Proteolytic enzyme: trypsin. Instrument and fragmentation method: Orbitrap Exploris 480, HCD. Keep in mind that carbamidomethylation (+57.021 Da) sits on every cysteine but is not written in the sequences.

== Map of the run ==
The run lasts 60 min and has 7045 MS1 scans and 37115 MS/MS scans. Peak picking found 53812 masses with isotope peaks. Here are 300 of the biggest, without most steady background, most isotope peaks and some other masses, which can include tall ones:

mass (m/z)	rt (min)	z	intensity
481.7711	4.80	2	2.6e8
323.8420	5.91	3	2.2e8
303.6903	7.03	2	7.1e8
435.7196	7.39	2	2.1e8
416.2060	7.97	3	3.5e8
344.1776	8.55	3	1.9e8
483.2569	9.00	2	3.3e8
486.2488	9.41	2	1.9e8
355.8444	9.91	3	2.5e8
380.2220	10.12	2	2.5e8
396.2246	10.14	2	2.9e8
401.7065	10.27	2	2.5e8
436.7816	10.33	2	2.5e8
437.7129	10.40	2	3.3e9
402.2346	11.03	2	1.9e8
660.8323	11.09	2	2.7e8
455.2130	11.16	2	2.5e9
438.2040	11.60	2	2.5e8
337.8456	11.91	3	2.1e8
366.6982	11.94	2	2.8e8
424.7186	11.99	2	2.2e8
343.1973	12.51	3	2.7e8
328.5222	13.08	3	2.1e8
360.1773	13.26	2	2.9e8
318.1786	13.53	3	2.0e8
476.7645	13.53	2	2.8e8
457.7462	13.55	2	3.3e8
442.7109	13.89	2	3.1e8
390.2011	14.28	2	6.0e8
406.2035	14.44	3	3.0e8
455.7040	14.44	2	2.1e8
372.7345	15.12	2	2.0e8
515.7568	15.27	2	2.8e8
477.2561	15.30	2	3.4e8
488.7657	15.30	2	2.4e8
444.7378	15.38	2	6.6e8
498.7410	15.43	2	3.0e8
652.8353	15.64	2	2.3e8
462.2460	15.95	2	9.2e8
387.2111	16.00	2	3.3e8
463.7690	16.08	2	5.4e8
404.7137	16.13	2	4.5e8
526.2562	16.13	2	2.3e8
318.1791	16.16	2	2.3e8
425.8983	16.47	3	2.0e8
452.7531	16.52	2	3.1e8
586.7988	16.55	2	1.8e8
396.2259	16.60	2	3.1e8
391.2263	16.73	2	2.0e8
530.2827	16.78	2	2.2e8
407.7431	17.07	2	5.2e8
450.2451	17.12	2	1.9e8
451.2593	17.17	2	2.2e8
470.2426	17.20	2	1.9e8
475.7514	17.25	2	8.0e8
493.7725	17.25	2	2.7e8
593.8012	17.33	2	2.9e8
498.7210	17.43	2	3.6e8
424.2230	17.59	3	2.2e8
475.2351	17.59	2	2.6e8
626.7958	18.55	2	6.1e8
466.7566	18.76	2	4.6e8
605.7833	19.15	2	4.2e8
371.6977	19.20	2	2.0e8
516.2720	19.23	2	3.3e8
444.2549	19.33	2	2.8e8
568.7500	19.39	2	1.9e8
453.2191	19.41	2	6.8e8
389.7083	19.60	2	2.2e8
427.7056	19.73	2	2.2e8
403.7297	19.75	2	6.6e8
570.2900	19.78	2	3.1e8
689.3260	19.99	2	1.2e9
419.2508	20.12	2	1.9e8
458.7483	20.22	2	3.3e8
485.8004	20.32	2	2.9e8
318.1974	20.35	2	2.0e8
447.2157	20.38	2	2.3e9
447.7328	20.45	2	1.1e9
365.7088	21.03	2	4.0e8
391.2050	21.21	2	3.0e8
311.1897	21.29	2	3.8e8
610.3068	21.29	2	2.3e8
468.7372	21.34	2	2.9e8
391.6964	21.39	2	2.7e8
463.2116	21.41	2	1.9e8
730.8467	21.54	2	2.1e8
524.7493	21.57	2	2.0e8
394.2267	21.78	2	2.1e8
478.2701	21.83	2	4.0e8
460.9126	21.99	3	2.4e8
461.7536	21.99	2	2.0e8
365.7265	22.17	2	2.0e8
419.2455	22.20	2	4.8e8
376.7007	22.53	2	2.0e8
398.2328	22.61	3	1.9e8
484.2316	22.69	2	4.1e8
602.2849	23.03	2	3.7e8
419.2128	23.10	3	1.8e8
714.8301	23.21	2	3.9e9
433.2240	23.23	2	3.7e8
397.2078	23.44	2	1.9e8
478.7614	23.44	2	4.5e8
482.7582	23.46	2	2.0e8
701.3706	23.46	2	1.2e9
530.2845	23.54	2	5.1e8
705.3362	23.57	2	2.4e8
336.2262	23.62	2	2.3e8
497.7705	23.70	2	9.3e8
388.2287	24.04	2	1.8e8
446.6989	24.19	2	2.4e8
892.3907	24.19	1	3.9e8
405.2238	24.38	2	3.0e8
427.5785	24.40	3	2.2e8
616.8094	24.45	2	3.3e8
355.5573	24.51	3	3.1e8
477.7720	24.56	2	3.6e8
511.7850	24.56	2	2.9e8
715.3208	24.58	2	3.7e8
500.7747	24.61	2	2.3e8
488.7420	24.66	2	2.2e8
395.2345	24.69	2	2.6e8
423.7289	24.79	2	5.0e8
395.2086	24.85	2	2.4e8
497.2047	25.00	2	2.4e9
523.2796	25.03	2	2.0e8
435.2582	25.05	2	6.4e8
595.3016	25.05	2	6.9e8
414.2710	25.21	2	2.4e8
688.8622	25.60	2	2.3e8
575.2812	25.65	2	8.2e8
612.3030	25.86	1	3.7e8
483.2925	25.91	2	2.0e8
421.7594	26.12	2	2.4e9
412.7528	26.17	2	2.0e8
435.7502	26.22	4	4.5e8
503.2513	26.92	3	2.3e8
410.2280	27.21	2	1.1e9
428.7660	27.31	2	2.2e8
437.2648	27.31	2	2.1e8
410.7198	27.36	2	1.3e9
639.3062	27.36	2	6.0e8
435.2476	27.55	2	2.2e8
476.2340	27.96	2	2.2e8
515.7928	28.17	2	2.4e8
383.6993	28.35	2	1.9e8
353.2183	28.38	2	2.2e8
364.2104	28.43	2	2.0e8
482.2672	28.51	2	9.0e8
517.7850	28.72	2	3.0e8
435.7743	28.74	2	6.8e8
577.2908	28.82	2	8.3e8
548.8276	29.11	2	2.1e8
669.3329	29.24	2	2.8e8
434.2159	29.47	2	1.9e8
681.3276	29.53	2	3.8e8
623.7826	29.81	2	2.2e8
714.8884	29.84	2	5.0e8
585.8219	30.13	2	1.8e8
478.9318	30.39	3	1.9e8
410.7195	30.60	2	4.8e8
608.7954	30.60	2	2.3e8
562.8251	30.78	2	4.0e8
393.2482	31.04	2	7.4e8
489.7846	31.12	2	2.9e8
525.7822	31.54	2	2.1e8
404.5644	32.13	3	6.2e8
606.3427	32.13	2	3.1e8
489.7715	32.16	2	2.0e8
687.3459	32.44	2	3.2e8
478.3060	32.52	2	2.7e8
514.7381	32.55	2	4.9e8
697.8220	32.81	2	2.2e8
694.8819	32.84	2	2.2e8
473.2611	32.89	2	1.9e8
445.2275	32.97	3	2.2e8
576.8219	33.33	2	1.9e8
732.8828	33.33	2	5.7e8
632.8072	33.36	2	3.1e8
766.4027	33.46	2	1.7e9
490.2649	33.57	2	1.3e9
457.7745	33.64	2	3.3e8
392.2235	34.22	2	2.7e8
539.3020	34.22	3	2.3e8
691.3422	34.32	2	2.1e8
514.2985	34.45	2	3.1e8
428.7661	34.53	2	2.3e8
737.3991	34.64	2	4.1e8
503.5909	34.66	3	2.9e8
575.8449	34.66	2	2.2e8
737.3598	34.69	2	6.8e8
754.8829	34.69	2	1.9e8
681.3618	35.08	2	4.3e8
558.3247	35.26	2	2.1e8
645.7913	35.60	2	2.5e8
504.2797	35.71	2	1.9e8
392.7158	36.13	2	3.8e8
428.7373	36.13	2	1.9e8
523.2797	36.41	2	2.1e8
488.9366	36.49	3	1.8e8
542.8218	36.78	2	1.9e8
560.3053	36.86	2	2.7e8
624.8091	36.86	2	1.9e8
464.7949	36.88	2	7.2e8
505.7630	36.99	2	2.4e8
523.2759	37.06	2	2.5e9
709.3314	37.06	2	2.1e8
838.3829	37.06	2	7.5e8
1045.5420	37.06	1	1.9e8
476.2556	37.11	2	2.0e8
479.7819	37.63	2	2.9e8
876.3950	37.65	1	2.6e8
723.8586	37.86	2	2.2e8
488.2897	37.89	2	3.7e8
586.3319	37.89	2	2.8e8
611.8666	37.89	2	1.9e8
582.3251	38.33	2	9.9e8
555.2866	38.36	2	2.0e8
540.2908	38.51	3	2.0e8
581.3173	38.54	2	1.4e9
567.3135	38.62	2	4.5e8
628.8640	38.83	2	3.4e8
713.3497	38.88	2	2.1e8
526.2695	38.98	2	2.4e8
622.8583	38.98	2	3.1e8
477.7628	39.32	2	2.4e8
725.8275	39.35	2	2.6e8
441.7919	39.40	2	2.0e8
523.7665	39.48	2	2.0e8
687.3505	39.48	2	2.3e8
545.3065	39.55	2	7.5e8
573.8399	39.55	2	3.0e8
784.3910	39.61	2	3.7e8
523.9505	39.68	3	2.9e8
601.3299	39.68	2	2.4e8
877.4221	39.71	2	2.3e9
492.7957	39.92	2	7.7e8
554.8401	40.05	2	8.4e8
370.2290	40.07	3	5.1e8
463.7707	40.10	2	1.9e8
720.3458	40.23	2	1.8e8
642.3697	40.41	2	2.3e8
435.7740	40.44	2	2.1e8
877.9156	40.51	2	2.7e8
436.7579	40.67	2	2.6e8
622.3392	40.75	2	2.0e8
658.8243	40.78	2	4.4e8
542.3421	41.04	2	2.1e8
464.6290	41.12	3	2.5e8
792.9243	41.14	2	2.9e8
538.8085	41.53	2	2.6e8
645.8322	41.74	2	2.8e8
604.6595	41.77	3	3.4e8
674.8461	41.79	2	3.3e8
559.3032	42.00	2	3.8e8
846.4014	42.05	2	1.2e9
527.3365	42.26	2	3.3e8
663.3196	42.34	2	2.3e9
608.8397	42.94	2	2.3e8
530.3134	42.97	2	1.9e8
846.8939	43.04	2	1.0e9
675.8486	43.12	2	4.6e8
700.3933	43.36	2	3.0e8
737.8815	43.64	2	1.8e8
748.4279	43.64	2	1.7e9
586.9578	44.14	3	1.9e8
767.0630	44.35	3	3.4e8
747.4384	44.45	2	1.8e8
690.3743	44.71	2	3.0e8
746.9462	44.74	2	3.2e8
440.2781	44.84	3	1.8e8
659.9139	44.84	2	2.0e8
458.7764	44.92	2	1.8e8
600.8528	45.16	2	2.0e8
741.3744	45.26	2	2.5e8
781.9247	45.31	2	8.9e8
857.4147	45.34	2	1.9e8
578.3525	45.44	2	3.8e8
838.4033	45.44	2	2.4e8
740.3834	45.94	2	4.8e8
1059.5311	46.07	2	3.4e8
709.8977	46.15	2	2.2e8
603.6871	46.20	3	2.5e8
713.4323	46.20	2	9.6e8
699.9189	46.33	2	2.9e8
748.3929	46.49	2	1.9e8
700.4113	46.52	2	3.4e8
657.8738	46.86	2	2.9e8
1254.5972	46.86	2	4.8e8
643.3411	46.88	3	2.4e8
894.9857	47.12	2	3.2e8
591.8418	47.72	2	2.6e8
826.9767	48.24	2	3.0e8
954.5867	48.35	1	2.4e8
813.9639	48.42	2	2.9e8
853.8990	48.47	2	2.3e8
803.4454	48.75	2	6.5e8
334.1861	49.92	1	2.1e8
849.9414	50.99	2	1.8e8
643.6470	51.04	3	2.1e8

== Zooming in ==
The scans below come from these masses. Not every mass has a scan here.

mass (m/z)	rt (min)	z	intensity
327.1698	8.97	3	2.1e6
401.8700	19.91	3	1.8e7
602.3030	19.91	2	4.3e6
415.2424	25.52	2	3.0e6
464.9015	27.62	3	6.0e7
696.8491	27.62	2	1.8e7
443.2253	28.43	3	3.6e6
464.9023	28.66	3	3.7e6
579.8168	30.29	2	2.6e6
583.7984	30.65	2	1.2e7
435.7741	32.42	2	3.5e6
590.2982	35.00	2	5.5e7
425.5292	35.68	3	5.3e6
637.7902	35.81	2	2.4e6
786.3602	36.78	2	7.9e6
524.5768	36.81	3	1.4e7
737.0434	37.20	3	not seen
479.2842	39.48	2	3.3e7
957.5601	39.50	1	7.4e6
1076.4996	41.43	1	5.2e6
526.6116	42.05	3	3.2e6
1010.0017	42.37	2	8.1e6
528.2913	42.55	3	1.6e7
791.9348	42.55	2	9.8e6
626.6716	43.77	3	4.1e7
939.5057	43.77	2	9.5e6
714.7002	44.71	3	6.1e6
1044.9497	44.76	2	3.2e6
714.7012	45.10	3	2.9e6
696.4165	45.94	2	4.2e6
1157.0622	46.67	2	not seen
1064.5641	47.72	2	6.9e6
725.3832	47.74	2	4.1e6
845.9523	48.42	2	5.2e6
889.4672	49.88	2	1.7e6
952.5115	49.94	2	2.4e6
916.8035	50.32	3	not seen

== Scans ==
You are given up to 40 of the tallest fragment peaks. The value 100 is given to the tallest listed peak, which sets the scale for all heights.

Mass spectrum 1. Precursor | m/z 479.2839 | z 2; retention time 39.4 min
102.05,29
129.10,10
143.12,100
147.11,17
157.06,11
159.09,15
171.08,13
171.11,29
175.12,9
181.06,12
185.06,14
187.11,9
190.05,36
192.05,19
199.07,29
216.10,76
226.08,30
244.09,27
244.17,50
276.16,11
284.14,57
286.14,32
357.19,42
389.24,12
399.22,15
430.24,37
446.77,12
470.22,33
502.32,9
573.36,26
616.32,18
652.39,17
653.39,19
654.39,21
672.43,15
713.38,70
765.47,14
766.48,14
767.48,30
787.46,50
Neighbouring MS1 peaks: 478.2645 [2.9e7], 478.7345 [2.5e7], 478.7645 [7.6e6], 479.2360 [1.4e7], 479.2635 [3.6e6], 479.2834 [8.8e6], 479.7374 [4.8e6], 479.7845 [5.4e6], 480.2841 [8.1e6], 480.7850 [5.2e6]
Best candidate: GLDVALIEK 99%
What each peak is: [(147.11, "y1"), (276.16, "y2"), (389.24, "y3"), (502.32, "y4"), (573.36, "y5"), (672.43, "y6"), (787.46, "y7"), (171.11, "b2"), (286.14, "b3"), (129.10, "y1-H2O"), (143.12, "a2"), (399.22, "int LDVA"), (102.05, "Imm-E")]

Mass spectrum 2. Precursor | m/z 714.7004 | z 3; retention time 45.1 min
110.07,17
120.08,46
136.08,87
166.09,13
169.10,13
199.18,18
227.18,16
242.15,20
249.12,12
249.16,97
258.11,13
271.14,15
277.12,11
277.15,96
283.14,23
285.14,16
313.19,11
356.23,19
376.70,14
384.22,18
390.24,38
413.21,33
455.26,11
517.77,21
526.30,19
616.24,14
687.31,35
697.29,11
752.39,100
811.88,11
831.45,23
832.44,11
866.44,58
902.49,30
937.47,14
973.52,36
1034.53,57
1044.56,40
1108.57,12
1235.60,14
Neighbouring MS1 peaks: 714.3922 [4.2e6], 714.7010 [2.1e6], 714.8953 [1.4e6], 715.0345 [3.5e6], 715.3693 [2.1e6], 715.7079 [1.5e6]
Best candidate: YLLLQQ(deam)FSNPANPEIHEK 50%; else YLLLQ(deam)QFSNPANPEIHEK 45%
What each peak is, assuming the first: [(413.21, "y3"), (526.30, "y4"), (752.39, "y6"), (376.70, "y6++"), (866.44, "y7"), (937.47, "y8"), (1034.53, "y9"), (517.77, "y9++"), (1235.60, "y11"), (277.15, "b2"), (390.24, "b3"), (1108.57, "b9"), (811.88, "y14-NH3++"), (249.16, "a2"), (169.10, "int PA"), (199.18, "int LL-CO"), (227.18, "int LL"), (242.15, "int LQ"), (249.12, "int Q(deam)F-CO"), (258.11, "int QQ(deam)"), (277.12, "int Q(deam)F"), (283.14, "int NPA"), (110.07, "Imm-H"), (120.08, "Imm-F"), (136.08, "Imm-Y")]

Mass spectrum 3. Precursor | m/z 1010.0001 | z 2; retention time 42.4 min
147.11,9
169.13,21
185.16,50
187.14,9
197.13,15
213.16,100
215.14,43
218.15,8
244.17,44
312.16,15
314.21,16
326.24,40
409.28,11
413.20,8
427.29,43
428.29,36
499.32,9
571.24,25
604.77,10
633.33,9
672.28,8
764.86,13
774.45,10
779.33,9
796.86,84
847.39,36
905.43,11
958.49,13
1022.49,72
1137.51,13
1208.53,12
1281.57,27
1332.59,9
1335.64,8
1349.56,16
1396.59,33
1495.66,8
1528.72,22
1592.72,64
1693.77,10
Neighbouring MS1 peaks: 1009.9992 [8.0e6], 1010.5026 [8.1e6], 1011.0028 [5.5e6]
Best candidate: LVITPVDGSDPYEEM(ox)IPK 99%
What each peak is: [(147.11, "y1"), (244.17, "y2"), (633.33, "y5"), (1022.49, "y8"), (1137.51, "y9"), (1281.57, "y11"), (1396.59, "y12"), (1495.66, "y13"), (1592.72, "y14"), (796.86, "y14++"), (1693.77, "y15"), (847.39, "y15++"), (213.16, "b2"), (326.24, "b3"), (427.29, "b4"), (958.49, "y8-CH4SO"), (1332.59, "y12-CH4SO"), (1528.72, "y14-CH4SO"), (764.86, "y14-CH4SO++"), (409.28, "b4-H2O"), (185.16, "a2"), (169.13, "int PV-CO"), (187.14, "int IT-CO"), (197.13, "int PV"), (215.14, "int IT"), (312.16, "int PVD"), (314.21, "int VIT"), (413.20, "int TPVD"), (571.24, "int PVDGSD"), (779.33, "int PYEEM(ox)I")]

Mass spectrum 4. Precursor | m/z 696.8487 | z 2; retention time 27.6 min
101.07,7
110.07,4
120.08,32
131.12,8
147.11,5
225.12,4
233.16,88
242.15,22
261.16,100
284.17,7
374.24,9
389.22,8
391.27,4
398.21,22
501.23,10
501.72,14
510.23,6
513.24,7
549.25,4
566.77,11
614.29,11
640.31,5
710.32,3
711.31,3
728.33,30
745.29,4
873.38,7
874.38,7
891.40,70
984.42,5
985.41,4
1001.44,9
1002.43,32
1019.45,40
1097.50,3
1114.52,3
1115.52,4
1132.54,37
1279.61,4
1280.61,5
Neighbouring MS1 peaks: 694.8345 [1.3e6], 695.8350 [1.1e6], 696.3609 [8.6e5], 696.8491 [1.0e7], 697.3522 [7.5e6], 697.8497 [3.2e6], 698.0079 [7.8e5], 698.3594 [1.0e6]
Best candidate: IFIQYNTDGGHK 99%
What each peak is: [(147.11, "y1"), (284.17, "y2"), (398.21, "y4"), (513.24, "y5"), (614.29, "y6"), (728.33, "y7"), (891.40, "y8"), (1019.45, "y9"), (510.23, "y9++"), (1132.54, "y10"), (566.77, "y10++"), (1279.61, "y11"), (640.31, "y11++"), (261.16, "b2"), (374.24, "b3"), (710.32, "y7-H2O"), (711.31, "y7-NH3"), (873.38, "y8-H2O"), (874.38, "y8-NH3"), (1001.44, "y9-H2O"), (1002.43, "y9-NH3"), (501.23, "y9-H2O++"), (501.72, "y9-NH3++"), (1114.52, "y10-H2O"), (233.16, "a2"), (242.15, "int IQ"), (389.22, "int FIQ"), (101.07, "Imm-Q"), (110.07, "Imm-H"), (120.08, "Imm-F"), (1115.52, "y10-H2O 13C"), (1280.61, "y11 13C")]

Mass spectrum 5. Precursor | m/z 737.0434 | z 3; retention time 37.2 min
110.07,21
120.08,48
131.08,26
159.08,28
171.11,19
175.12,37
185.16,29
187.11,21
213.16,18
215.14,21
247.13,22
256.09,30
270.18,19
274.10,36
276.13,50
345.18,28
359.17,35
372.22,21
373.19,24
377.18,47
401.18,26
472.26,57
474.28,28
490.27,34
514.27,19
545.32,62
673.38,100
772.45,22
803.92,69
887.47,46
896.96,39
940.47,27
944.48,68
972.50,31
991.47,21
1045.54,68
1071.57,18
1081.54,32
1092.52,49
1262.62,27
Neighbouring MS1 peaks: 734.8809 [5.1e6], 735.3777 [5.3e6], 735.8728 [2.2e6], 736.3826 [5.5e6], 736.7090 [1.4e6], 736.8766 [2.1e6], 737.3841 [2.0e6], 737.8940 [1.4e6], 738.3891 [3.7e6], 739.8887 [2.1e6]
Best candidate: LGGTSWGGQALVHPSSEAAVQR picked at isotope +1 90%
What each peak is: [(175.12, "y1"), (944.48, "y9"), (1081.54, "y10"), (803.92, "y16++"), (896.96, "y17++"), (940.47, "y18++"), (171.11, "b2"), (110.07, "Imm-H")]

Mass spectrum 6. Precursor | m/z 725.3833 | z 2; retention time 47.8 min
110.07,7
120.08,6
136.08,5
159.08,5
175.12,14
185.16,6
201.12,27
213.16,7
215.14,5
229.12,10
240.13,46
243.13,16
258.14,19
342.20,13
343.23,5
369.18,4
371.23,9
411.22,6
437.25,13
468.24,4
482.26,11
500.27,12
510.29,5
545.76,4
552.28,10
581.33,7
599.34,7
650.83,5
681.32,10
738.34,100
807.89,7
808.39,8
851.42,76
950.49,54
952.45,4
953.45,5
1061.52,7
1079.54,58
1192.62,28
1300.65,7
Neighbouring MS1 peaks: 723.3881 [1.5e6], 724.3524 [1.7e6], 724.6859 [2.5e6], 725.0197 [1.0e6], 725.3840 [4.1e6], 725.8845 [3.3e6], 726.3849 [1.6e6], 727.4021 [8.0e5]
Best candidate: ASVLEVLGEDYVR 99%
What each peak is: [(175.12, "y1"), (437.25, "y3"), (552.28, "y4"), (681.32, "y5"), (738.34, "y6"), (851.42, "y7"), (950.49, "y8"), (1079.54, "y9"), (1192.62, "y10"), (159.08, "b2"), (258.14, "b3"), (371.23, "b4"), (500.27, "b5"), (599.34, "b6"), (1061.52, "y9-H2O"), (240.13, "b3-H2O"), (482.26, "b5-H2O"), (581.33, "b6-H2O"), (343.23, "a4"), (185.16, "int VL-CO"), (201.12, "int EV-CO"), (213.16, "int VL"), (215.14, "int LE-CO"), (229.12, "int EV"), (243.13, "int LE"), (342.20, "int VLE"), (136.08, "Imm-Y")]

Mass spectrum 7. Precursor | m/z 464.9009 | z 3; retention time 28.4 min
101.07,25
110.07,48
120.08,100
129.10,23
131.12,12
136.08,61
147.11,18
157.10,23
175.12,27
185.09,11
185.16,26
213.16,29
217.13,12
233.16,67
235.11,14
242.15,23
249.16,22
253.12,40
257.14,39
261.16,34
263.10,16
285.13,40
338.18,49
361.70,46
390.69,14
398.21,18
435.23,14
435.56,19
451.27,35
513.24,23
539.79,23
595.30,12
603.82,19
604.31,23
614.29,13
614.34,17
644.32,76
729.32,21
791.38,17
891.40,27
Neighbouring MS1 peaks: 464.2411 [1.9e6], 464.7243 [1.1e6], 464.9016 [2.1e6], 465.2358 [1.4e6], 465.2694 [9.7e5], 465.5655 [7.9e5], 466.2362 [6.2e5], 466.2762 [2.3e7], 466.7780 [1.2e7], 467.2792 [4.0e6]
The same neutral mass as scan 4, in a different charge state. Shared peaks include scan 4's b2, y1, y4, y5, y6 and y8.
Best candidate: IFIQYNTDGGHK 99%
What each peak is: [(147.11, "y1"), (398.21, "y4"), (513.24, "y5"), (614.29, "y6"), (891.40, "y8"), (261.16, "b2"), (129.10, "y1-H2O"), (233.16, "a2"), (101.07, "Imm-Q"), (110.07, "Imm-H"), (120.08, "Imm-F"), (136.08, "Imm-Y")]

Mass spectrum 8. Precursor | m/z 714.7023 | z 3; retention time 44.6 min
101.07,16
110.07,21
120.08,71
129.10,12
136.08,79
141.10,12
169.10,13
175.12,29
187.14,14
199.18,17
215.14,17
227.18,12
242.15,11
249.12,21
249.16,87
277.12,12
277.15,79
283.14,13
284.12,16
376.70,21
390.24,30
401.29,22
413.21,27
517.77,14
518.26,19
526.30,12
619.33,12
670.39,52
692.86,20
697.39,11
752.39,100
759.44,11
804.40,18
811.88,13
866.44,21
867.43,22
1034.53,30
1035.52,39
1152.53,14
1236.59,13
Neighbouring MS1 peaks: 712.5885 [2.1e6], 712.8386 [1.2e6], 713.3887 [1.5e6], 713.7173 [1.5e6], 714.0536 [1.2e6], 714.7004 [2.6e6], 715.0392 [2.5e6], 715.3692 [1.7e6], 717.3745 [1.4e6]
Best candidate: YLLLQQFSN(deam)PANPEIHEK 50%; else YLLLQQFSNPAN(deam)PEIHEK 45%
What each peak is, assuming the first: [(413.21, "y3"), (526.30, "y4"), (752.39, "y6"), (376.70, "y6++"), (866.44, "y7"), (1034.53, "y9"), (517.77, "y9++"), (1236.59, "y11"), (277.15, "b2"), (390.24, "b3"), (759.44, "b6"), (129.10, "y1-H2O"), (811.88, "y14-NH3++"), (249.16, "a2"), (141.10, "int PA-CO"), (169.10, "int PA"), (199.18, "int LL-CO"), (227.18, "int LL"), (242.15, "int LQ"), (283.14, "int PAN"), (284.12, "int N(deam)PA"), (101.07, "Imm-Q"), (110.07, "Imm-H"), (120.08, "Imm-F"), (136.08, "Imm-Y")]

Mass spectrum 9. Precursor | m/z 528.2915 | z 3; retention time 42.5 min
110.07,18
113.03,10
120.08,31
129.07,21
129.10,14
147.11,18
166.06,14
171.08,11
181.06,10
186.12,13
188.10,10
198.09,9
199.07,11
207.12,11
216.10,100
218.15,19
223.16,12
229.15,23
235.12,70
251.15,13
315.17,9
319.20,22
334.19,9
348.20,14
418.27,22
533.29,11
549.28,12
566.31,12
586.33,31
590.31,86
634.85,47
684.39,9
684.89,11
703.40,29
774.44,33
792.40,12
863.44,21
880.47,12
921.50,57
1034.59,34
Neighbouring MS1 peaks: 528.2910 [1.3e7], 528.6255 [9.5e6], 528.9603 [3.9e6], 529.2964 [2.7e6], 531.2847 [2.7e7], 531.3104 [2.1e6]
Best candidate: TNVPHIFAIGDVTAK 99%
What each peak is: [(147.11, "y1"), (218.15, "y2"), (319.20, "y3"), (418.27, "y4"), (533.29, "y5"), (590.31, "y6"), (703.40, "y7"), (774.44, "y8"), (921.50, "y9"), (1034.59, "y10"), (586.33, "y11++"), (634.85, "y12++"), (684.39, "y13++"), (216.10, "b2"), (315.17, "b3"), (549.28, "b5"), (880.47, "b8"), (129.10, "y1-H2O"), (198.09, "b2-H2O"), (199.07, "b2-NH3"), (792.40, "b7-NH3"), (863.44, "b8-NH3"), (188.10, "a2"), (207.12, "int PH-CO"), (223.16, "int HI-CO"), (235.12, "int PH"), (251.15, "int HI"), (334.19, "int VPH"), (348.20, "int PHI"), (566.31, "int PHIFA"), (110.07, "Imm-H"), (120.08, "Imm-F"), (684.89, "y13++ 13C")]

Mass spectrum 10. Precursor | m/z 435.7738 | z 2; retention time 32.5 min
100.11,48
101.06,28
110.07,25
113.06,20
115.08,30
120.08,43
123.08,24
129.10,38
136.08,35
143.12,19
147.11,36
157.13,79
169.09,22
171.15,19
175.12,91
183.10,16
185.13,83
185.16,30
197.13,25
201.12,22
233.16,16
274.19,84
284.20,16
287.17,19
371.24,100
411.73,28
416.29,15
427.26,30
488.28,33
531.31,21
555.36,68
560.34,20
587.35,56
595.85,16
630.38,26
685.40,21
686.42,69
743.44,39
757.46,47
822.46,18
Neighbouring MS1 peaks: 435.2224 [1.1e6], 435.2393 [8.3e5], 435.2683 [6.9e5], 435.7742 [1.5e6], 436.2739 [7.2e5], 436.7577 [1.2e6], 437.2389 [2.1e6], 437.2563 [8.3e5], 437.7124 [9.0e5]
Best candidate: IAVVVDVR 99%
What each peak is: [(175.12, "y1"), (274.19, "y2"), (488.28, "y4"), (587.35, "y5"), (686.42, "y6"), (757.46, "y7"), (185.13, "b2"), (284.20, "b3"), (157.13, "a2"), (427.26, "prec-NH3++")]

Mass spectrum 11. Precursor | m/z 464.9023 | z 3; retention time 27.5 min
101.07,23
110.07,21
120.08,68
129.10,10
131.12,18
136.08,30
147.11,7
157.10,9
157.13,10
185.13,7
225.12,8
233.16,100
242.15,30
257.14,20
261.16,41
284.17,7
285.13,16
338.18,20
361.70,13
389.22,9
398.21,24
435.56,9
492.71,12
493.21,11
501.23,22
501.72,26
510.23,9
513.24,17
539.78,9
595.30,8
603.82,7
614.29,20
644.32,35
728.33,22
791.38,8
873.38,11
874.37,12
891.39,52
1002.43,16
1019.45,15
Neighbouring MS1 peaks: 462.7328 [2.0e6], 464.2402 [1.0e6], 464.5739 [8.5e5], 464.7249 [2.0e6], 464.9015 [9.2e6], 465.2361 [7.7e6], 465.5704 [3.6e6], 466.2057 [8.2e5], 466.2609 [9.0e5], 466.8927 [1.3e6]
Same neutral mass as scan 4, at another charge and at about the same time. Shared peaks include that scan's y2, y4, y5, y6, y7, y8, y9 and y9++.
Best candidate: IFIQYNTDGGHK 99%
What each peak is: [(147.11, "y1"), (284.17, "y2"), (398.21, "y4"), (513.24, "y5"), (614.29, "y6"), (728.33, "y7"), (891.39, "y8"), (1019.45, "y9"), (510.23, "y9++"), (261.16, "b2"), (129.10, "y1-H2O"), (873.38, "y8-H2O"), (874.37, "y8-NH3"), (1002.43, "y9-NH3"), (501.23, "y9-H2O++"), (501.72, "y9-NH3++"), (233.16, "a2"), (242.15, "int IQ"), (389.22, "int FIQ"), (101.07, "Imm-Q"), (110.07, "Imm-H"), (120.08, "Imm-F"), (136.08, "Imm-Y")]

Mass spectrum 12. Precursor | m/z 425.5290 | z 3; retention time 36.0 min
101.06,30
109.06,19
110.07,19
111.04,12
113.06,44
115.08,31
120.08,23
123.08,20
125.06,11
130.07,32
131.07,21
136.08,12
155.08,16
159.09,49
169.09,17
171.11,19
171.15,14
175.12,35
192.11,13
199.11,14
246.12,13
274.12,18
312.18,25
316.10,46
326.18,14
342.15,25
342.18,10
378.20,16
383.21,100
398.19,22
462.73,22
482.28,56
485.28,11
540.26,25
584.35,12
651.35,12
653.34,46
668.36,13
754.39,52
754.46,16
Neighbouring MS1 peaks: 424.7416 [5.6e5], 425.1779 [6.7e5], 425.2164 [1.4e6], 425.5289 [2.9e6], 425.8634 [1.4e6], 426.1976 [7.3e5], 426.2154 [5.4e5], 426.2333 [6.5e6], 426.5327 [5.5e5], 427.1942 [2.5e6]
Best candidate: EGM(ox)WSWVAHR 99%
What each peak is: [(175.12, "y1"), (312.18, "y2"), (383.21, "y3"), (192.11, "y3++"), (482.28, "y4"), (668.36, "y5"), (378.20, "y6++"), (462.73, "y7-NH3++"), (316.10, "b3-H2O"), (110.07, "Imm-H"), (159.09, "Imm-W")]

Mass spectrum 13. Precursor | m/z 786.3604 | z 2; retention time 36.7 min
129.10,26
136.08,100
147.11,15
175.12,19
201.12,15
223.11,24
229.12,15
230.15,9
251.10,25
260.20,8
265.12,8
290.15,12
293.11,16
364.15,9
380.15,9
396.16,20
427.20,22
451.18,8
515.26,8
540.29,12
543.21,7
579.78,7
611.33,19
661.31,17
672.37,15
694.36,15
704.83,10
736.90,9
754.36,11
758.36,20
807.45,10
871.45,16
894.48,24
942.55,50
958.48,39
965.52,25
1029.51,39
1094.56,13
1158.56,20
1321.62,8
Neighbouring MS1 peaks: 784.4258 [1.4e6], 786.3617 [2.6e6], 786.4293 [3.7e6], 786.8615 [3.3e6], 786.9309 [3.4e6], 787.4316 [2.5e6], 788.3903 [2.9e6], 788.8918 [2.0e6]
Best candidate: YSYEASLM(ox)ALHDR 99%
What each peak is: [(175.12, "y1"), (290.15, "y2"), (427.20, "y3"), (540.29, "y4"), (611.33, "y5"), (758.36, "y6"), (871.45, "y7"), (958.48, "y8"), (1029.51, "y9"), (515.26, "y9++"), (1158.56, "y10"), (579.78, "y10++"), (1321.62, "y11"), (661.31, "y11++"), (704.83, "y12++"), (251.10, "b2"), (543.21, "b4"), (694.36, "y6-CH4SO"), (807.45, "y7-CH4SO"), (894.48, "y8-CH4SO"), (965.52, "y9-CH4SO"), (1094.56, "y10-CH4SO"), (396.16, "b3-H2O"), (223.11, "a2"), (754.36, "prec-CH4SO++"), (201.12, "int SL"), (265.12, "int YE-CO"), (293.11, "int YE"), (364.15, "int YEA"), (380.15, "int SYE"), (451.18, "int SYEA"), (136.08, "Imm-Y")]

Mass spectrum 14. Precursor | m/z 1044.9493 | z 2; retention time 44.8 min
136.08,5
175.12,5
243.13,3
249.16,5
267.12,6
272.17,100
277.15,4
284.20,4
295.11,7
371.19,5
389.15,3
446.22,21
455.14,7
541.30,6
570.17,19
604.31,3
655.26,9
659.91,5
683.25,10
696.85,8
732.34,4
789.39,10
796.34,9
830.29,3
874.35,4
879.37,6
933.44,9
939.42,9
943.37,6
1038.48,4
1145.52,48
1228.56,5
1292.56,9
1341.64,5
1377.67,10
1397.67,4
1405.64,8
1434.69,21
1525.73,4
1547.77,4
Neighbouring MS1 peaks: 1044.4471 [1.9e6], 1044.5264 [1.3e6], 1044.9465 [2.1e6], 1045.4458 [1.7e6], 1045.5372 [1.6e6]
Best candidate: M(ox)FCDILMPDGSPSYADPR picked at isotope +1 90%
What each peak is: [(175.12, "y1"), (272.17, "y2"), (1292.56, "y12"), (1405.64, "y13"), (295.11, "b2"), (455.14, "b3"), (570.17, "b4"), (683.25, "b5"), (796.34, "b6"), (732.34, "b6-CH4SO"), (267.12, "a2"), (655.26, "a5"), (389.15, "int CDI"), (136.08, "Imm-Y")]

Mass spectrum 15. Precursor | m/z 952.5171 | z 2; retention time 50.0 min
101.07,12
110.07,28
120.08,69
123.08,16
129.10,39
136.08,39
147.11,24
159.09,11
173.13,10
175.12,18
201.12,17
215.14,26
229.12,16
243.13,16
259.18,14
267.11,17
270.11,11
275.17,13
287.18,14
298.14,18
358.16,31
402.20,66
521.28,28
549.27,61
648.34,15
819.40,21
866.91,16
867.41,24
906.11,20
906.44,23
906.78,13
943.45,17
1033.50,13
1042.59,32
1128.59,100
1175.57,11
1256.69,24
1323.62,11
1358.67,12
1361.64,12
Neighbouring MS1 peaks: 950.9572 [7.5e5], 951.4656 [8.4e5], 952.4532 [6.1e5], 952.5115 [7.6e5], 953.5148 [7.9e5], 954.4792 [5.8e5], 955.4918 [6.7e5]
Best candidate: (+26)-IFDFVKPGVITGDDVQK 40%
What each peak is: [(147.11, "y1"), (275.17, "y2"), (1128.59, "y11"), (1256.69, "y12"), (287.18, "b2"), (402.20, "b3"), (549.27, "b4"), (648.34, "b5"), (129.10, "y1-H2O"), (259.18, "a2"), (521.28, "a4"), (215.14, "int IT"), (101.07, "Imm-Q"), (120.08, "Imm-F")]

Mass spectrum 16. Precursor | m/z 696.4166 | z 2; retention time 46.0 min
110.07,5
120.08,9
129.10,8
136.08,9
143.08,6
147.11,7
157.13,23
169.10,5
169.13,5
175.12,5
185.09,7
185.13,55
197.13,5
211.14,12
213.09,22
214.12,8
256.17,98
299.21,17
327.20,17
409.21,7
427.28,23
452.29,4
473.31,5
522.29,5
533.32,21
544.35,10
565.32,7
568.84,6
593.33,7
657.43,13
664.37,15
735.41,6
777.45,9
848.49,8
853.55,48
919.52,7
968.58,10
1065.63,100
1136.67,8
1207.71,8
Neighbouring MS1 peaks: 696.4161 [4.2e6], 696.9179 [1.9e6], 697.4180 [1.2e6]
Best candidate: LAAAPDPVLAAIAAK 99%
What each peak is: [(147.11, "y1"), (473.31, "y5"), (544.35, "y6"), (657.43, "y7"), (853.55, "y9"), (427.28, "y9++"), (968.58, "y10"), (1065.63, "y11"), (533.32, "y11++"), (1136.67, "y12"), (568.84, "y12++"), (1207.71, "y13"), (185.13, "b2"), (256.17, "b3"), (327.20, "b4"), (735.41, "b8"), (848.49, "b9"), (919.52, "b10"), (129.10, "y1-H2O"), (157.13, "a2"), (299.21, "a4"), (143.08, "int AA"), (169.10, "int AP"), (169.13, "int PV-CO"), (185.09, "int PD-CO"), (197.13, "int PV"), (213.09, "int PD"), (214.12, "int AAA"), (409.21, "int PDPV"), (452.29, "int PVLAA"), (522.29, "int PDPVL"), (593.33, "int PDPVLA")]

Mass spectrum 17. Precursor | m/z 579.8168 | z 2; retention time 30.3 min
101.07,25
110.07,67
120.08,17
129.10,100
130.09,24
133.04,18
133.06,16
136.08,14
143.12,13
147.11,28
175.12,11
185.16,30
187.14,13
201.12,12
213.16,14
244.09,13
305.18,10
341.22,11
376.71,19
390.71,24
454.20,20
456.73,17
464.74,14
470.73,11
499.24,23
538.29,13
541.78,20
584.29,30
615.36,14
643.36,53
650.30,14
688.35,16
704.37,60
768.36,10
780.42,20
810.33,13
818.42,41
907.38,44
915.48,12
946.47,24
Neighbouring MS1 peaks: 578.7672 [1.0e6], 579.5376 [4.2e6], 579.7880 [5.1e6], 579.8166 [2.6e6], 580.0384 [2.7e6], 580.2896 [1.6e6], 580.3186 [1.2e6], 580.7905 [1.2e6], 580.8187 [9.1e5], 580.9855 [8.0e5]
Best candidate: VLQNPTSFPR 90%
What each peak is: [(175.12, "y1"), (704.37, "y6"), (818.42, "y7"), (946.47, "y8"), (213.16, "b2"), (341.22, "b3"), (464.74, "y8-H2O++"), (185.16, "a2"), (101.07, "Imm-Q"), (120.08, "Imm-F")]

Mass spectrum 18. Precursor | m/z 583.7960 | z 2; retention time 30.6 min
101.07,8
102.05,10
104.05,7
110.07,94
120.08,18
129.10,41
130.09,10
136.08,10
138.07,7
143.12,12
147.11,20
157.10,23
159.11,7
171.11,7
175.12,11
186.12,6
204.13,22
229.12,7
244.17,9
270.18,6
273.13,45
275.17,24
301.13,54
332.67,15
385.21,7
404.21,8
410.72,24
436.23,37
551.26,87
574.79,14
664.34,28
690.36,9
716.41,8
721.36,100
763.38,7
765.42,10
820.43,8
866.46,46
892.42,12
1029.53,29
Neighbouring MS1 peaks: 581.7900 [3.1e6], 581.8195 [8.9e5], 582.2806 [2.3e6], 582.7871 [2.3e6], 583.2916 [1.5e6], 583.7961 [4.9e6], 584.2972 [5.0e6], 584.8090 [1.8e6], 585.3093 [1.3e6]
Best candidate: HYTFTLEAGK 99%
What each peak is: [(147.11, "y1"), (204.13, "y2"), (275.17, "y3"), (404.21, "y4"), (765.42, "y7"), (866.46, "y8"), (1029.53, "y9"), (301.13, "b2"), (763.38, "b6"), (892.42, "b7"), (129.10, "y1-H2O"), (130.09, "y1-NH3"), (186.12, "y2-H2O"), (273.13, "a2"), (574.79, "prec-H2O++"), (102.05, "Imm-E"), (110.07, "Imm-H"), (120.08, "Imm-F"), (136.08, "Imm-Y")]

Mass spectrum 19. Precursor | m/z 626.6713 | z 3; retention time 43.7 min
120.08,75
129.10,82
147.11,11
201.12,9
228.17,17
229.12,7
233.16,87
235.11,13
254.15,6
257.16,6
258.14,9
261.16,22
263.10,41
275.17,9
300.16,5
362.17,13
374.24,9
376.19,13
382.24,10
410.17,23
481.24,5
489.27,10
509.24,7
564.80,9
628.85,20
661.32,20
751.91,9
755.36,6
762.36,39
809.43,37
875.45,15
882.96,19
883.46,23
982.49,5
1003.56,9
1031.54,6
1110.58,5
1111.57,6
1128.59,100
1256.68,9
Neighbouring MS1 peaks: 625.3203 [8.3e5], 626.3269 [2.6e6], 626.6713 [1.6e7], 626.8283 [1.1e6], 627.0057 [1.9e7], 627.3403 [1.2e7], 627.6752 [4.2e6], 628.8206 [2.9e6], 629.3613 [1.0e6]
Best candidate: IFDFVKPGVITGDDVQK 99%
What each peak is: [(147.11, "y1"), (275.17, "y2"), (374.24, "y3"), (489.27, "y4"), (661.32, "y6"), (762.36, "y7"), (875.45, "y8"), (1031.54, "y10"), (1128.59, "y11"), (564.80, "y11++"), (1256.68, "y12"), (628.85, "y12++"), (751.91, "y14++"), (809.43, "y15++"), (882.96, "y16++"), (261.16, "b2"), (376.19, "b3"), (1003.56, "b9"), (129.10, "y1-H2O"), (257.16, "y2-H2O"), (258.14, "y2-NH3"), (1110.58, "y11-H2O"), (233.16, "a2"), (228.17, "int VK"), (235.11, "int FD-CO"), (254.15, "int PGV"), (263.10, "int FD"), (362.17, "int DFV"), (382.24, "int VKPG"), (410.17, "int FDF"), (509.24, "int FDFV"), (120.08, "Imm-F"), (883.46, "y16++ 13C")]

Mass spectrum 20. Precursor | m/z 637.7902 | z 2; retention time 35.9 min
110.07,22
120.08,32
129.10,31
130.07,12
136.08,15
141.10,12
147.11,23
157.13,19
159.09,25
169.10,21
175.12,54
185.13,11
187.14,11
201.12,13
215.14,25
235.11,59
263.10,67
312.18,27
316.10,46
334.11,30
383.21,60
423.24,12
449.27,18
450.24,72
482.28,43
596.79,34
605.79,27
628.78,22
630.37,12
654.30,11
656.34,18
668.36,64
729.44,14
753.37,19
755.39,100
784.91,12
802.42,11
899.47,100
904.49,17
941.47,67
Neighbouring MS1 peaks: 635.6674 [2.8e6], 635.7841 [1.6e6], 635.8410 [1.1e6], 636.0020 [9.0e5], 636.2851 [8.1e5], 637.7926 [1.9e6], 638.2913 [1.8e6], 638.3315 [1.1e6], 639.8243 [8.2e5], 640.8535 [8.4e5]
The same neutral mass as scan 12, at another charge and at about the same time. Recurring here: that scan's y1, y2, y3, y4 and y5.
Best candidate: EGM(ox)WSWVAHR 99%
What each peak is: [(175.12, "y1"), (312.18, "y2"), (383.21, "y3"), (482.28, "y4"), (668.36, "y5"), (755.39, "y6"), (941.47, "y7"), (334.11, "b3"), (316.10, "b3-H2O"), (605.79, "prec-CH4SO++"), (628.78, "prec-H2O++"), (110.07, "Imm-H"), (159.09, "Imm-W")]

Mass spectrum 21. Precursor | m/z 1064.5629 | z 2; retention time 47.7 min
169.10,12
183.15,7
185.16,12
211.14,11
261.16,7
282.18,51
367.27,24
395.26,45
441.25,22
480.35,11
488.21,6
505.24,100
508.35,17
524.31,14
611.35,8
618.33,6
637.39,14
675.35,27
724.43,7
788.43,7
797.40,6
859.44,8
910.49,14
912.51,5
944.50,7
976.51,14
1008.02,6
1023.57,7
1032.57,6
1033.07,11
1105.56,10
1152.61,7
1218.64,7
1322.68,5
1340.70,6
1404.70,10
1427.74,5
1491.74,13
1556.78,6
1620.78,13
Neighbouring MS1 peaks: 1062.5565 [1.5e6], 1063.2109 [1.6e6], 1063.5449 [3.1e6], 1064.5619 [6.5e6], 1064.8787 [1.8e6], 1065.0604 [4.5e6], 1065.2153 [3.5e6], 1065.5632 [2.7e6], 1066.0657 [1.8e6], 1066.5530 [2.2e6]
Best candidate: IPALIESGELESTIGLPM(ox)NK 99%
What each peak is: [(261.16, "y2"), (505.24, "y4"), (618.33, "y5"), (675.35, "y6"), (788.43, "y7"), (976.51, "y9"), (1105.56, "y10"), (1218.64, "y11"), (1404.70, "y13"), (1491.74, "y14"), (1620.78, "y15"), (1008.02, "y19++"), (211.14, "b2"), (282.18, "b3"), (395.26, "b4"), (508.35, "b5"), (637.39, "b6"), (724.43, "b7"), (910.49, "b9"), (1023.57, "b10"), (1152.61, "b11"), (1340.70, "b13"), (441.25, "y4-CH4SO"), (488.21, "y4-NH3"), (611.35, "y6-CH4SO"), (1427.74, "y14-CH4SO"), (1556.78, "y15-CH4SO"), (1322.68, "b13-H2O"), (183.15, "a2"), (367.27, "a4"), (480.35, "a5"), (1032.57, "prec-CH4SO++"), (169.10, "int PA"), (524.31, "int PALIE"), (1033.07, "prec-CH4SO++ 13C")]

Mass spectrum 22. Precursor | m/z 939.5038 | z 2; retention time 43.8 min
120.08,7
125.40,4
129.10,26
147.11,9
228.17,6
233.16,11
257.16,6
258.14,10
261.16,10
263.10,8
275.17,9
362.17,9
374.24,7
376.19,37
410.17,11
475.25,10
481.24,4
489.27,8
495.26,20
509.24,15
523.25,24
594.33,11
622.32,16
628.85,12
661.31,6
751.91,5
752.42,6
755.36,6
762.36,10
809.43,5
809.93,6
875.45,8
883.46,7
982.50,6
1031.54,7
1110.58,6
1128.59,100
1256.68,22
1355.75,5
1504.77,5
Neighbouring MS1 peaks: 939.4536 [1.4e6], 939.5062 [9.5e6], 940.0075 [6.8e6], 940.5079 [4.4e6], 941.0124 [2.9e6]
The same neutral mass as scan 19, at another charge and at about the same time. The peaks in common include that scan's y7, y8, y10, y11, y12, y12++, y14++ and y15++.
Best candidate: IFDFVKPGVITGDDVQK 99%
What each peak is: [(147.11, "y1"), (275.17, "y2"), (374.24, "y3"), (489.27, "y4"), (661.31, "y6"), (762.36, "y7"), (875.45, "y8"), (1031.54, "y10"), (1128.59, "y11"), (1256.68, "y12"), (628.85, "y12++"), (1355.75, "y13"), (751.91, "y14++"), (809.43, "y15++"), (261.16, "b2"), (376.19, "b3"), (523.25, "b4"), (622.32, "b5"), (1504.77, "b14"), (129.10, "y1-H2O"), (257.16, "y2-H2O"), (258.14, "y2-NH3"), (1110.58, "y11-H2O"), (233.16, "a2"), (495.26, "a4"), (594.33, "a5"), (228.17, "int VK"), (263.10, "int FD"), (362.17, "int DFV"), (410.17, "int FDF"), (509.24, "int FDFV"), (120.08, "Imm-F"), (752.42, "y14++ 13C"), (809.93, "y15++ 13C")]

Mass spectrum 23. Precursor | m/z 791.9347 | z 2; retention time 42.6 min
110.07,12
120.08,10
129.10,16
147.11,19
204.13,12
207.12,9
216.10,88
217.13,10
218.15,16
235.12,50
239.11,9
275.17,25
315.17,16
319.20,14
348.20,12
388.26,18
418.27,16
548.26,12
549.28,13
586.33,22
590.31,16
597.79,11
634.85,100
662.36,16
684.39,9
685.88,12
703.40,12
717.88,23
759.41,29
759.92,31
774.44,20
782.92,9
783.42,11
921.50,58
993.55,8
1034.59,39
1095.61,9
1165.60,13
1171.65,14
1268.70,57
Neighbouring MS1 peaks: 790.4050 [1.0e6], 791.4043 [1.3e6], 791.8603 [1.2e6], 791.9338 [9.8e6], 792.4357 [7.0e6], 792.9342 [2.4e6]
Same neutral mass as scan 9, in a different charge state and at about the same time. Shared peaks include that scan's y6, y7, y8, y9, y10, y11++, y12++ and y13++.
Best candidate: TNVPHIFAIGDVTAK 99%
What each peak is: [(147.11, "y1"), (218.15, "y2"), (319.20, "y3"), (418.27, "y4"), (590.31, "y6"), (703.40, "y7"), (774.44, "y8"), (921.50, "y9"), (1034.59, "y10"), (1171.65, "y11"), (586.33, "y11++"), (1268.70, "y12"), (634.85, "y12++"), (684.39, "y13++"), (216.10, "b2"), (315.17, "b3"), (549.28, "b5"), (662.36, "b6"), (993.55, "b9"), (1165.60, "b11"), (129.10, "y1-H2O"), (783.42, "prec-NH3++"), (207.12, "int PH-CO"), (235.12, "int PH"), (348.20, "int PHI"), (110.07, "Imm-H"), (120.08, "Imm-F")]

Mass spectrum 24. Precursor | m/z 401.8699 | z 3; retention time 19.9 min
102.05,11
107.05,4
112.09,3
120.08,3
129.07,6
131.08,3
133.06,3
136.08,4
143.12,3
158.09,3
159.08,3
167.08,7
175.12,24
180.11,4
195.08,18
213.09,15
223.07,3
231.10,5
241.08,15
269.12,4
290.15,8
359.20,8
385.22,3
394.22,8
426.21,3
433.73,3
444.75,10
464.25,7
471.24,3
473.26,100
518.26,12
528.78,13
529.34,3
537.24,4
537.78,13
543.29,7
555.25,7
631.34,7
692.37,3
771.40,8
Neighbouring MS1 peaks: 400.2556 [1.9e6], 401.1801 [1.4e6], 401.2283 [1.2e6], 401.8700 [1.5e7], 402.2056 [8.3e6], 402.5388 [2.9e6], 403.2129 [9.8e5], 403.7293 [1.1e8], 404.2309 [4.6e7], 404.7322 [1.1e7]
Best candidate: EEGTRLDLDR 99%
What each peak is: [(175.12, "y1"), (290.15, "y2"), (518.26, "y4"), (631.34, "y5"), (394.22, "y6++"), (444.75, "y7++"), (473.26, "y8++"), (537.78, "y9++"), (158.09, "y1-NH3"), (385.22, "y3-H2O"), (464.25, "y8-H2O++"), (528.78, "y9-H2O++"), (241.08, "b2-H2O"), (555.25, "b5-H2O"), (102.05, "a1"), (231.10, "a2"), (131.08, "int GT-CO"), (159.08, "int GT"), (112.09, "Imm-R-NH3")]

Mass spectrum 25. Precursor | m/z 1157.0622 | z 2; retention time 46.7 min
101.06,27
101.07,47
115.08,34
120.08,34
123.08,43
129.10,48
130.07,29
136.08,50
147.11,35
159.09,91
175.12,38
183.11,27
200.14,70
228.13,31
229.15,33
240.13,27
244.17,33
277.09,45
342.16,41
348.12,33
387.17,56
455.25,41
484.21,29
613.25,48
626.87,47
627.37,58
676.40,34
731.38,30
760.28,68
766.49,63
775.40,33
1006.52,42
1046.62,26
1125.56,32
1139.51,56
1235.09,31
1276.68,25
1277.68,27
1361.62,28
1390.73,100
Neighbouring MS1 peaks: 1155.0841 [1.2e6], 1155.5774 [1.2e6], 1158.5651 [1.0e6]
Best candidate: not identified

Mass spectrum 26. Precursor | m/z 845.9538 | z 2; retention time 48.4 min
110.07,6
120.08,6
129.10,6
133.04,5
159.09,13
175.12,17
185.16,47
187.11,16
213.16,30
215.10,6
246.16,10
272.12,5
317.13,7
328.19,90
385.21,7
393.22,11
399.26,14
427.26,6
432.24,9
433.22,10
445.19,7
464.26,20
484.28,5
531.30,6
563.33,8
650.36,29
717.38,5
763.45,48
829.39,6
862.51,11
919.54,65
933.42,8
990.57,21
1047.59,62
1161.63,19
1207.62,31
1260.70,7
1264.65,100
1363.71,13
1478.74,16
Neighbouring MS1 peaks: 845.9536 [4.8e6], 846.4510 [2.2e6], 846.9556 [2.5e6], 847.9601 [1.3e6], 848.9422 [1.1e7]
Best candidate: VLDVGCGAGVLSVAFAR 99%
What each peak is: [(175.12, "y1"), (246.16, "y2"), (393.22, "y3"), (464.26, "y4"), (563.33, "y5"), (650.36, "y6"), (763.45, "y7"), (862.51, "y8"), (919.54, "y9"), (990.57, "y10"), (1047.59, "y11"), (1207.62, "y12"), (1264.65, "y13"), (1363.71, "y14"), (1478.74, "y15"), (213.16, "b2"), (328.19, "b3"), (427.26, "b4"), (484.28, "b5"), (829.39, "b9"), (185.16, "a2"), (399.26, "a4"), (187.11, "int SV"), (215.10, "int DV"), (272.12, "int DVG"), (317.13, "int VGC"), (385.21, "int LDVG"), (120.08, "Imm-F"), (133.04, "Imm-C(cam)")]

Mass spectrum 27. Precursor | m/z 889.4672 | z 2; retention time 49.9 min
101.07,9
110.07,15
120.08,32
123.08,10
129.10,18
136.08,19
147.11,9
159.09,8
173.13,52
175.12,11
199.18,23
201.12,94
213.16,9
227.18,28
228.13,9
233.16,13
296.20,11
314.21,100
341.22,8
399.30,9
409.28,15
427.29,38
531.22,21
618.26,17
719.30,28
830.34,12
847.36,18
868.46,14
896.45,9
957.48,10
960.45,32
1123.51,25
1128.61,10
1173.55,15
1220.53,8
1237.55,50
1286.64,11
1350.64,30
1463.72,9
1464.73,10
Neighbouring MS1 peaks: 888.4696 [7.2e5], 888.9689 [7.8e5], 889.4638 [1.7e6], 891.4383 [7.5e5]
Best candidate: TVLLLNYLQTSHLM(ox)D picked at isotope +1 99%
What each peak is: [(531.22, "y4"), (618.26, "y5"), (719.30, "y6"), (847.36, "y7"), (960.45, "y8"), (1123.51, "y9"), (1237.55, "y10"), (1350.64, "y11"), (1463.72, "y12"), (201.12, "b2"), (314.21, "b3"), (427.29, "b4"), (830.34, "y7-NH3"), (896.45, "y8-CH4SO"), (1173.55, "y10-CH4SO"), (1220.53, "y10-NH3"), (1286.64, "y11-CH4SO"), (296.20, "b3-H2O"), (409.28, "b4-H2O"), (173.13, "a2"), (399.30, "a4"), (199.18, "int LL-CO"), (213.16, "int VL"), (227.18, "int LL"), (228.13, "int LN"), (341.22, "int LLN"), (101.07, "Imm-Q"), (110.07, "Imm-H"), (136.08, "Imm-Y"), (1464.73, "y12 13C")]

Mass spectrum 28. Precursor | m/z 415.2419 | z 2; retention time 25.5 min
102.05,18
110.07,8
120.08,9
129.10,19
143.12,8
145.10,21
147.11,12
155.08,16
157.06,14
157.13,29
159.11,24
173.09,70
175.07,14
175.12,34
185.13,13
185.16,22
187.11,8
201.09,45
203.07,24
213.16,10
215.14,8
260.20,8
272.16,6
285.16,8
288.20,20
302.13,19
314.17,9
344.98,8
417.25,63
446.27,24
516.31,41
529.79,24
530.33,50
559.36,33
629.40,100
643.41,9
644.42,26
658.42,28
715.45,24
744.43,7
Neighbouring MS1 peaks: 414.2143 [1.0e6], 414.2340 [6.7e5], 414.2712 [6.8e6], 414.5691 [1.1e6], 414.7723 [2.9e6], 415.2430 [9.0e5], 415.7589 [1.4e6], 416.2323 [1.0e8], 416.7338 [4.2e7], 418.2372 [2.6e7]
Best candidate: AEIVELR 40%; else AELVEIR 40%
What each peak is, assuming the first: [(175.12, "y1"), (288.20, "y2"), (417.25, "y3"), (516.31, "y4"), (629.40, "y5"), (201.09, "b2"), (314.17, "b3"), (173.09, "a2"), (185.16, "int IV-CO"), (213.16, "int IV"), (102.05, "Imm-E")]

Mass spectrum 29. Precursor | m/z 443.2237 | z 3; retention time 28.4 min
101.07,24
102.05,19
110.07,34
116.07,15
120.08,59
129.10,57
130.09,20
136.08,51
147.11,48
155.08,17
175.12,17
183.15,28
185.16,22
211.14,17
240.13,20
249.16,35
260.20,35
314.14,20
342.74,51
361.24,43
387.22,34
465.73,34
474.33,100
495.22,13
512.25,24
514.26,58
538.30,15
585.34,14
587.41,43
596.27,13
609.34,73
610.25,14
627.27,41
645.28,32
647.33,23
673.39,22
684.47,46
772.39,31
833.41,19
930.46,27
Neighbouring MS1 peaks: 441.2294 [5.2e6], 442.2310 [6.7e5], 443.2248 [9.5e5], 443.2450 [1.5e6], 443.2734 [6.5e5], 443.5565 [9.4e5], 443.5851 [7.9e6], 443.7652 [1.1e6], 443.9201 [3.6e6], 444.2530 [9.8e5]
Best candidate: HDLTEFTLHSK 90%
What each peak is: [(147.11, "y1"), (585.34, "y5"), (538.30, "y9++"), (596.27, "b5"), (129.10, "y1-H2O"), (130.09, "y1-NH3"), (102.05, "Imm-E"), (110.07, "Imm-H"), (120.08, "Imm-F")]
Another precursor seems to contribute: EKTGNDPIITLK, charge 3, m/z 443.59; its peaks: y2 260.20, y3 361.24, y4 474.33, y5 587.41, b6 645.28, y6 684.47

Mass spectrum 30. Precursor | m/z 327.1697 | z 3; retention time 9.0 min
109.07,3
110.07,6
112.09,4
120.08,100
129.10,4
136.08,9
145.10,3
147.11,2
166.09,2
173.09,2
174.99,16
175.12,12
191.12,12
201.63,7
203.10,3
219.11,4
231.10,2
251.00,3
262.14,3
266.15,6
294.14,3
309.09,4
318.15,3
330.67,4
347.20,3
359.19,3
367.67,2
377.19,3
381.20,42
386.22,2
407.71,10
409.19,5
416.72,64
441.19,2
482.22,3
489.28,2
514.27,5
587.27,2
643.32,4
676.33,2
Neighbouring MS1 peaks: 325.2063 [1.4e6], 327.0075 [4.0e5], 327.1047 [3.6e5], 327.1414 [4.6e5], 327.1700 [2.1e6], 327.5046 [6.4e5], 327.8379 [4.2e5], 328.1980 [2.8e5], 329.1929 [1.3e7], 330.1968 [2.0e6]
Best candidate: FATEEARR 99%
What each peak is: [(175.12, "y1"), (201.63, "y3++"), (266.15, "y4++"), (330.67, "y5++"), (381.20, "y6++"), (416.72, "y7++"), (219.11, "b2"), (514.27, "y4-NH3"), (643.32, "y5-NH3"), (407.71, "y7-H2O++"), (191.12, "a2"), (145.10, "int AT-CO"), (173.09, "int AT"), (203.10, "int TE-CO"), (231.10, "int TE"), (112.09, "Imm-R-NH3"), (120.08, "Imm-F")]

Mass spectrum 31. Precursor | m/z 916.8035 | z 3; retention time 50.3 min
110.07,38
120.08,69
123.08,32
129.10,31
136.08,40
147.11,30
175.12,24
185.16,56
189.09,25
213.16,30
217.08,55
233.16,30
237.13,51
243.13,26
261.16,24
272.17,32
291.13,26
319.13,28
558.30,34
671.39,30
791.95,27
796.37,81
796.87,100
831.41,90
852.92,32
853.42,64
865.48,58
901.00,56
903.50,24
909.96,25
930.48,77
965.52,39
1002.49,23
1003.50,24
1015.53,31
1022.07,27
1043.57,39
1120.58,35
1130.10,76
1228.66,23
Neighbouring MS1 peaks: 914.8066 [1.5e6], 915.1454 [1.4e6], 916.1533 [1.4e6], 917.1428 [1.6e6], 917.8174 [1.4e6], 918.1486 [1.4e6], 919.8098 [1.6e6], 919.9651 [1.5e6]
Best candidate: VHAEDVHLTPTEFDLLVCLANTPR picked at isotope +1 90%
What each peak is: [(175.12, "y1"), (272.17, "y2"), (558.30, "y5"), (671.39, "y6"), (831.41, "y7"), (930.48, "y8"), (1043.57, "y9"), (237.13, "b2"), (1002.49, "b9"), (796.37, "b14++"), (852.92, "b15++"), (110.07, "Imm-H"), (120.08, "Imm-F"), (796.87, "b14++ 13C"), (853.42, "b15++ 13C"), (1003.50, "b9 13C")]

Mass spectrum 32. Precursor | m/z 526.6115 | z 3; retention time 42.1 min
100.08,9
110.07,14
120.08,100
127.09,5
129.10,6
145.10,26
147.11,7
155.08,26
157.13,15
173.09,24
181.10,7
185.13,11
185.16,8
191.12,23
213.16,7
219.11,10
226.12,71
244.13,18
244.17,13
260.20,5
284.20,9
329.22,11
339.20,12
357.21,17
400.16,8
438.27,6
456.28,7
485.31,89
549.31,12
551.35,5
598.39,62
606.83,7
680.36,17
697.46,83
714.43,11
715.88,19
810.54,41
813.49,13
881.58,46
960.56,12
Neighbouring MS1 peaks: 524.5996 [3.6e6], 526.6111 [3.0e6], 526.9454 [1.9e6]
Best candidate: FAFDHFVNLRPSK 99%
What each peak is: [(147.11, "y1"), (714.43, "y6"), (813.49, "y7"), (960.56, "y8"), (549.31, "y9++"), (606.83, "y10++"), (680.36, "y11++"), (715.88, "y12++"), (219.11, "b2"), (129.10, "y1-H2O"), (191.12, "a2"), (400.16, "int FDH"), (110.07, "Imm-H"), (120.08, "Imm-F")]
Another precursor seems to contribute: ATALVLPQLK, charge 2, m/z 527.34; its peaks: b2 173.09, b3 244.13, y2 260.20, b4 357.21, b5 456.28, y4 485.31, y5 598.39, y6 697.46, y7 810.54, y8 881.58

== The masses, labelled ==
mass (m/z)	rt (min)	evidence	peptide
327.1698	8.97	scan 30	FATEEARR
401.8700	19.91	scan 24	EEGTRLDLDR
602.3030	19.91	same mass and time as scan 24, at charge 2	EEGTRLDLDR
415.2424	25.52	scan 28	AEIVELR (I or L uncertain)
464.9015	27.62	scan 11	IFIQYNTDGGHK
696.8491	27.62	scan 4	IFIQYNTDGGHK
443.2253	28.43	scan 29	HDLTEFTLHSK
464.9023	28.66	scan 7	IFIQYNTDGGHK
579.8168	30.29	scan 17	VLQNPTSFPR
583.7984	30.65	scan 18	HYTFTLEAGK
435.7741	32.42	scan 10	IAVVVDVR
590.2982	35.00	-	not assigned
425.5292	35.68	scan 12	EGM(ox)WSWVAHR
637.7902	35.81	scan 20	EGM(ox)WSWVAHR
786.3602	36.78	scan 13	YSYEASLM(ox)ALHDR
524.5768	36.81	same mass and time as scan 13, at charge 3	YSYEASLM(ox)ALHDR
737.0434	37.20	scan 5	LGGTSWGGQALVHPSSEAAVQR picked at isotope +1
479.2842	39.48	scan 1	GLDVALIEK
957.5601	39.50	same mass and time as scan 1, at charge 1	GLDVALIEK
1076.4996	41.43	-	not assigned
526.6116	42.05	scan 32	FAFDHFVNLRPSK
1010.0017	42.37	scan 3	LVITPVDGSDPYEEM(ox)IPK
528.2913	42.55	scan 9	TNVPHIFAIGDVTAK
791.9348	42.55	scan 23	TNVPHIFAIGDVTAK
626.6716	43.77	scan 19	IFDFVKPGVITGDDVQK
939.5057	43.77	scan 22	IFDFVKPGVITGDDVQK
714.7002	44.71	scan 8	YLLLQQFSN(deam)PANPEIHEK (site uncertain)
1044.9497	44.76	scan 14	M(ox)FCDILMPDGSPSYADPR picked at isotope +1
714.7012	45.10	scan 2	YLLLQQ(deam)FSNPANPEIHEK (site uncertain)
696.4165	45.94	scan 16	LAAAPDPVLAAIAAK
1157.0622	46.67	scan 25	not assigned
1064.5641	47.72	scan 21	IPALIESGELESTIGLPM(ox)NK
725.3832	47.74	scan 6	ASVLEVLGEDYVR
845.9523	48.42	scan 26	VLDVGCGAGVLSVAFAR
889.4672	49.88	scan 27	TVLLLNYLQTSHLM(ox)D picked at isotope +1
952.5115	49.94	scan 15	(+26)-IFDFVKPGVITGDDVQK (only a guess)
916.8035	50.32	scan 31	VHAEDVHLTPTEFDLLVCLANTPR picked at isotope +1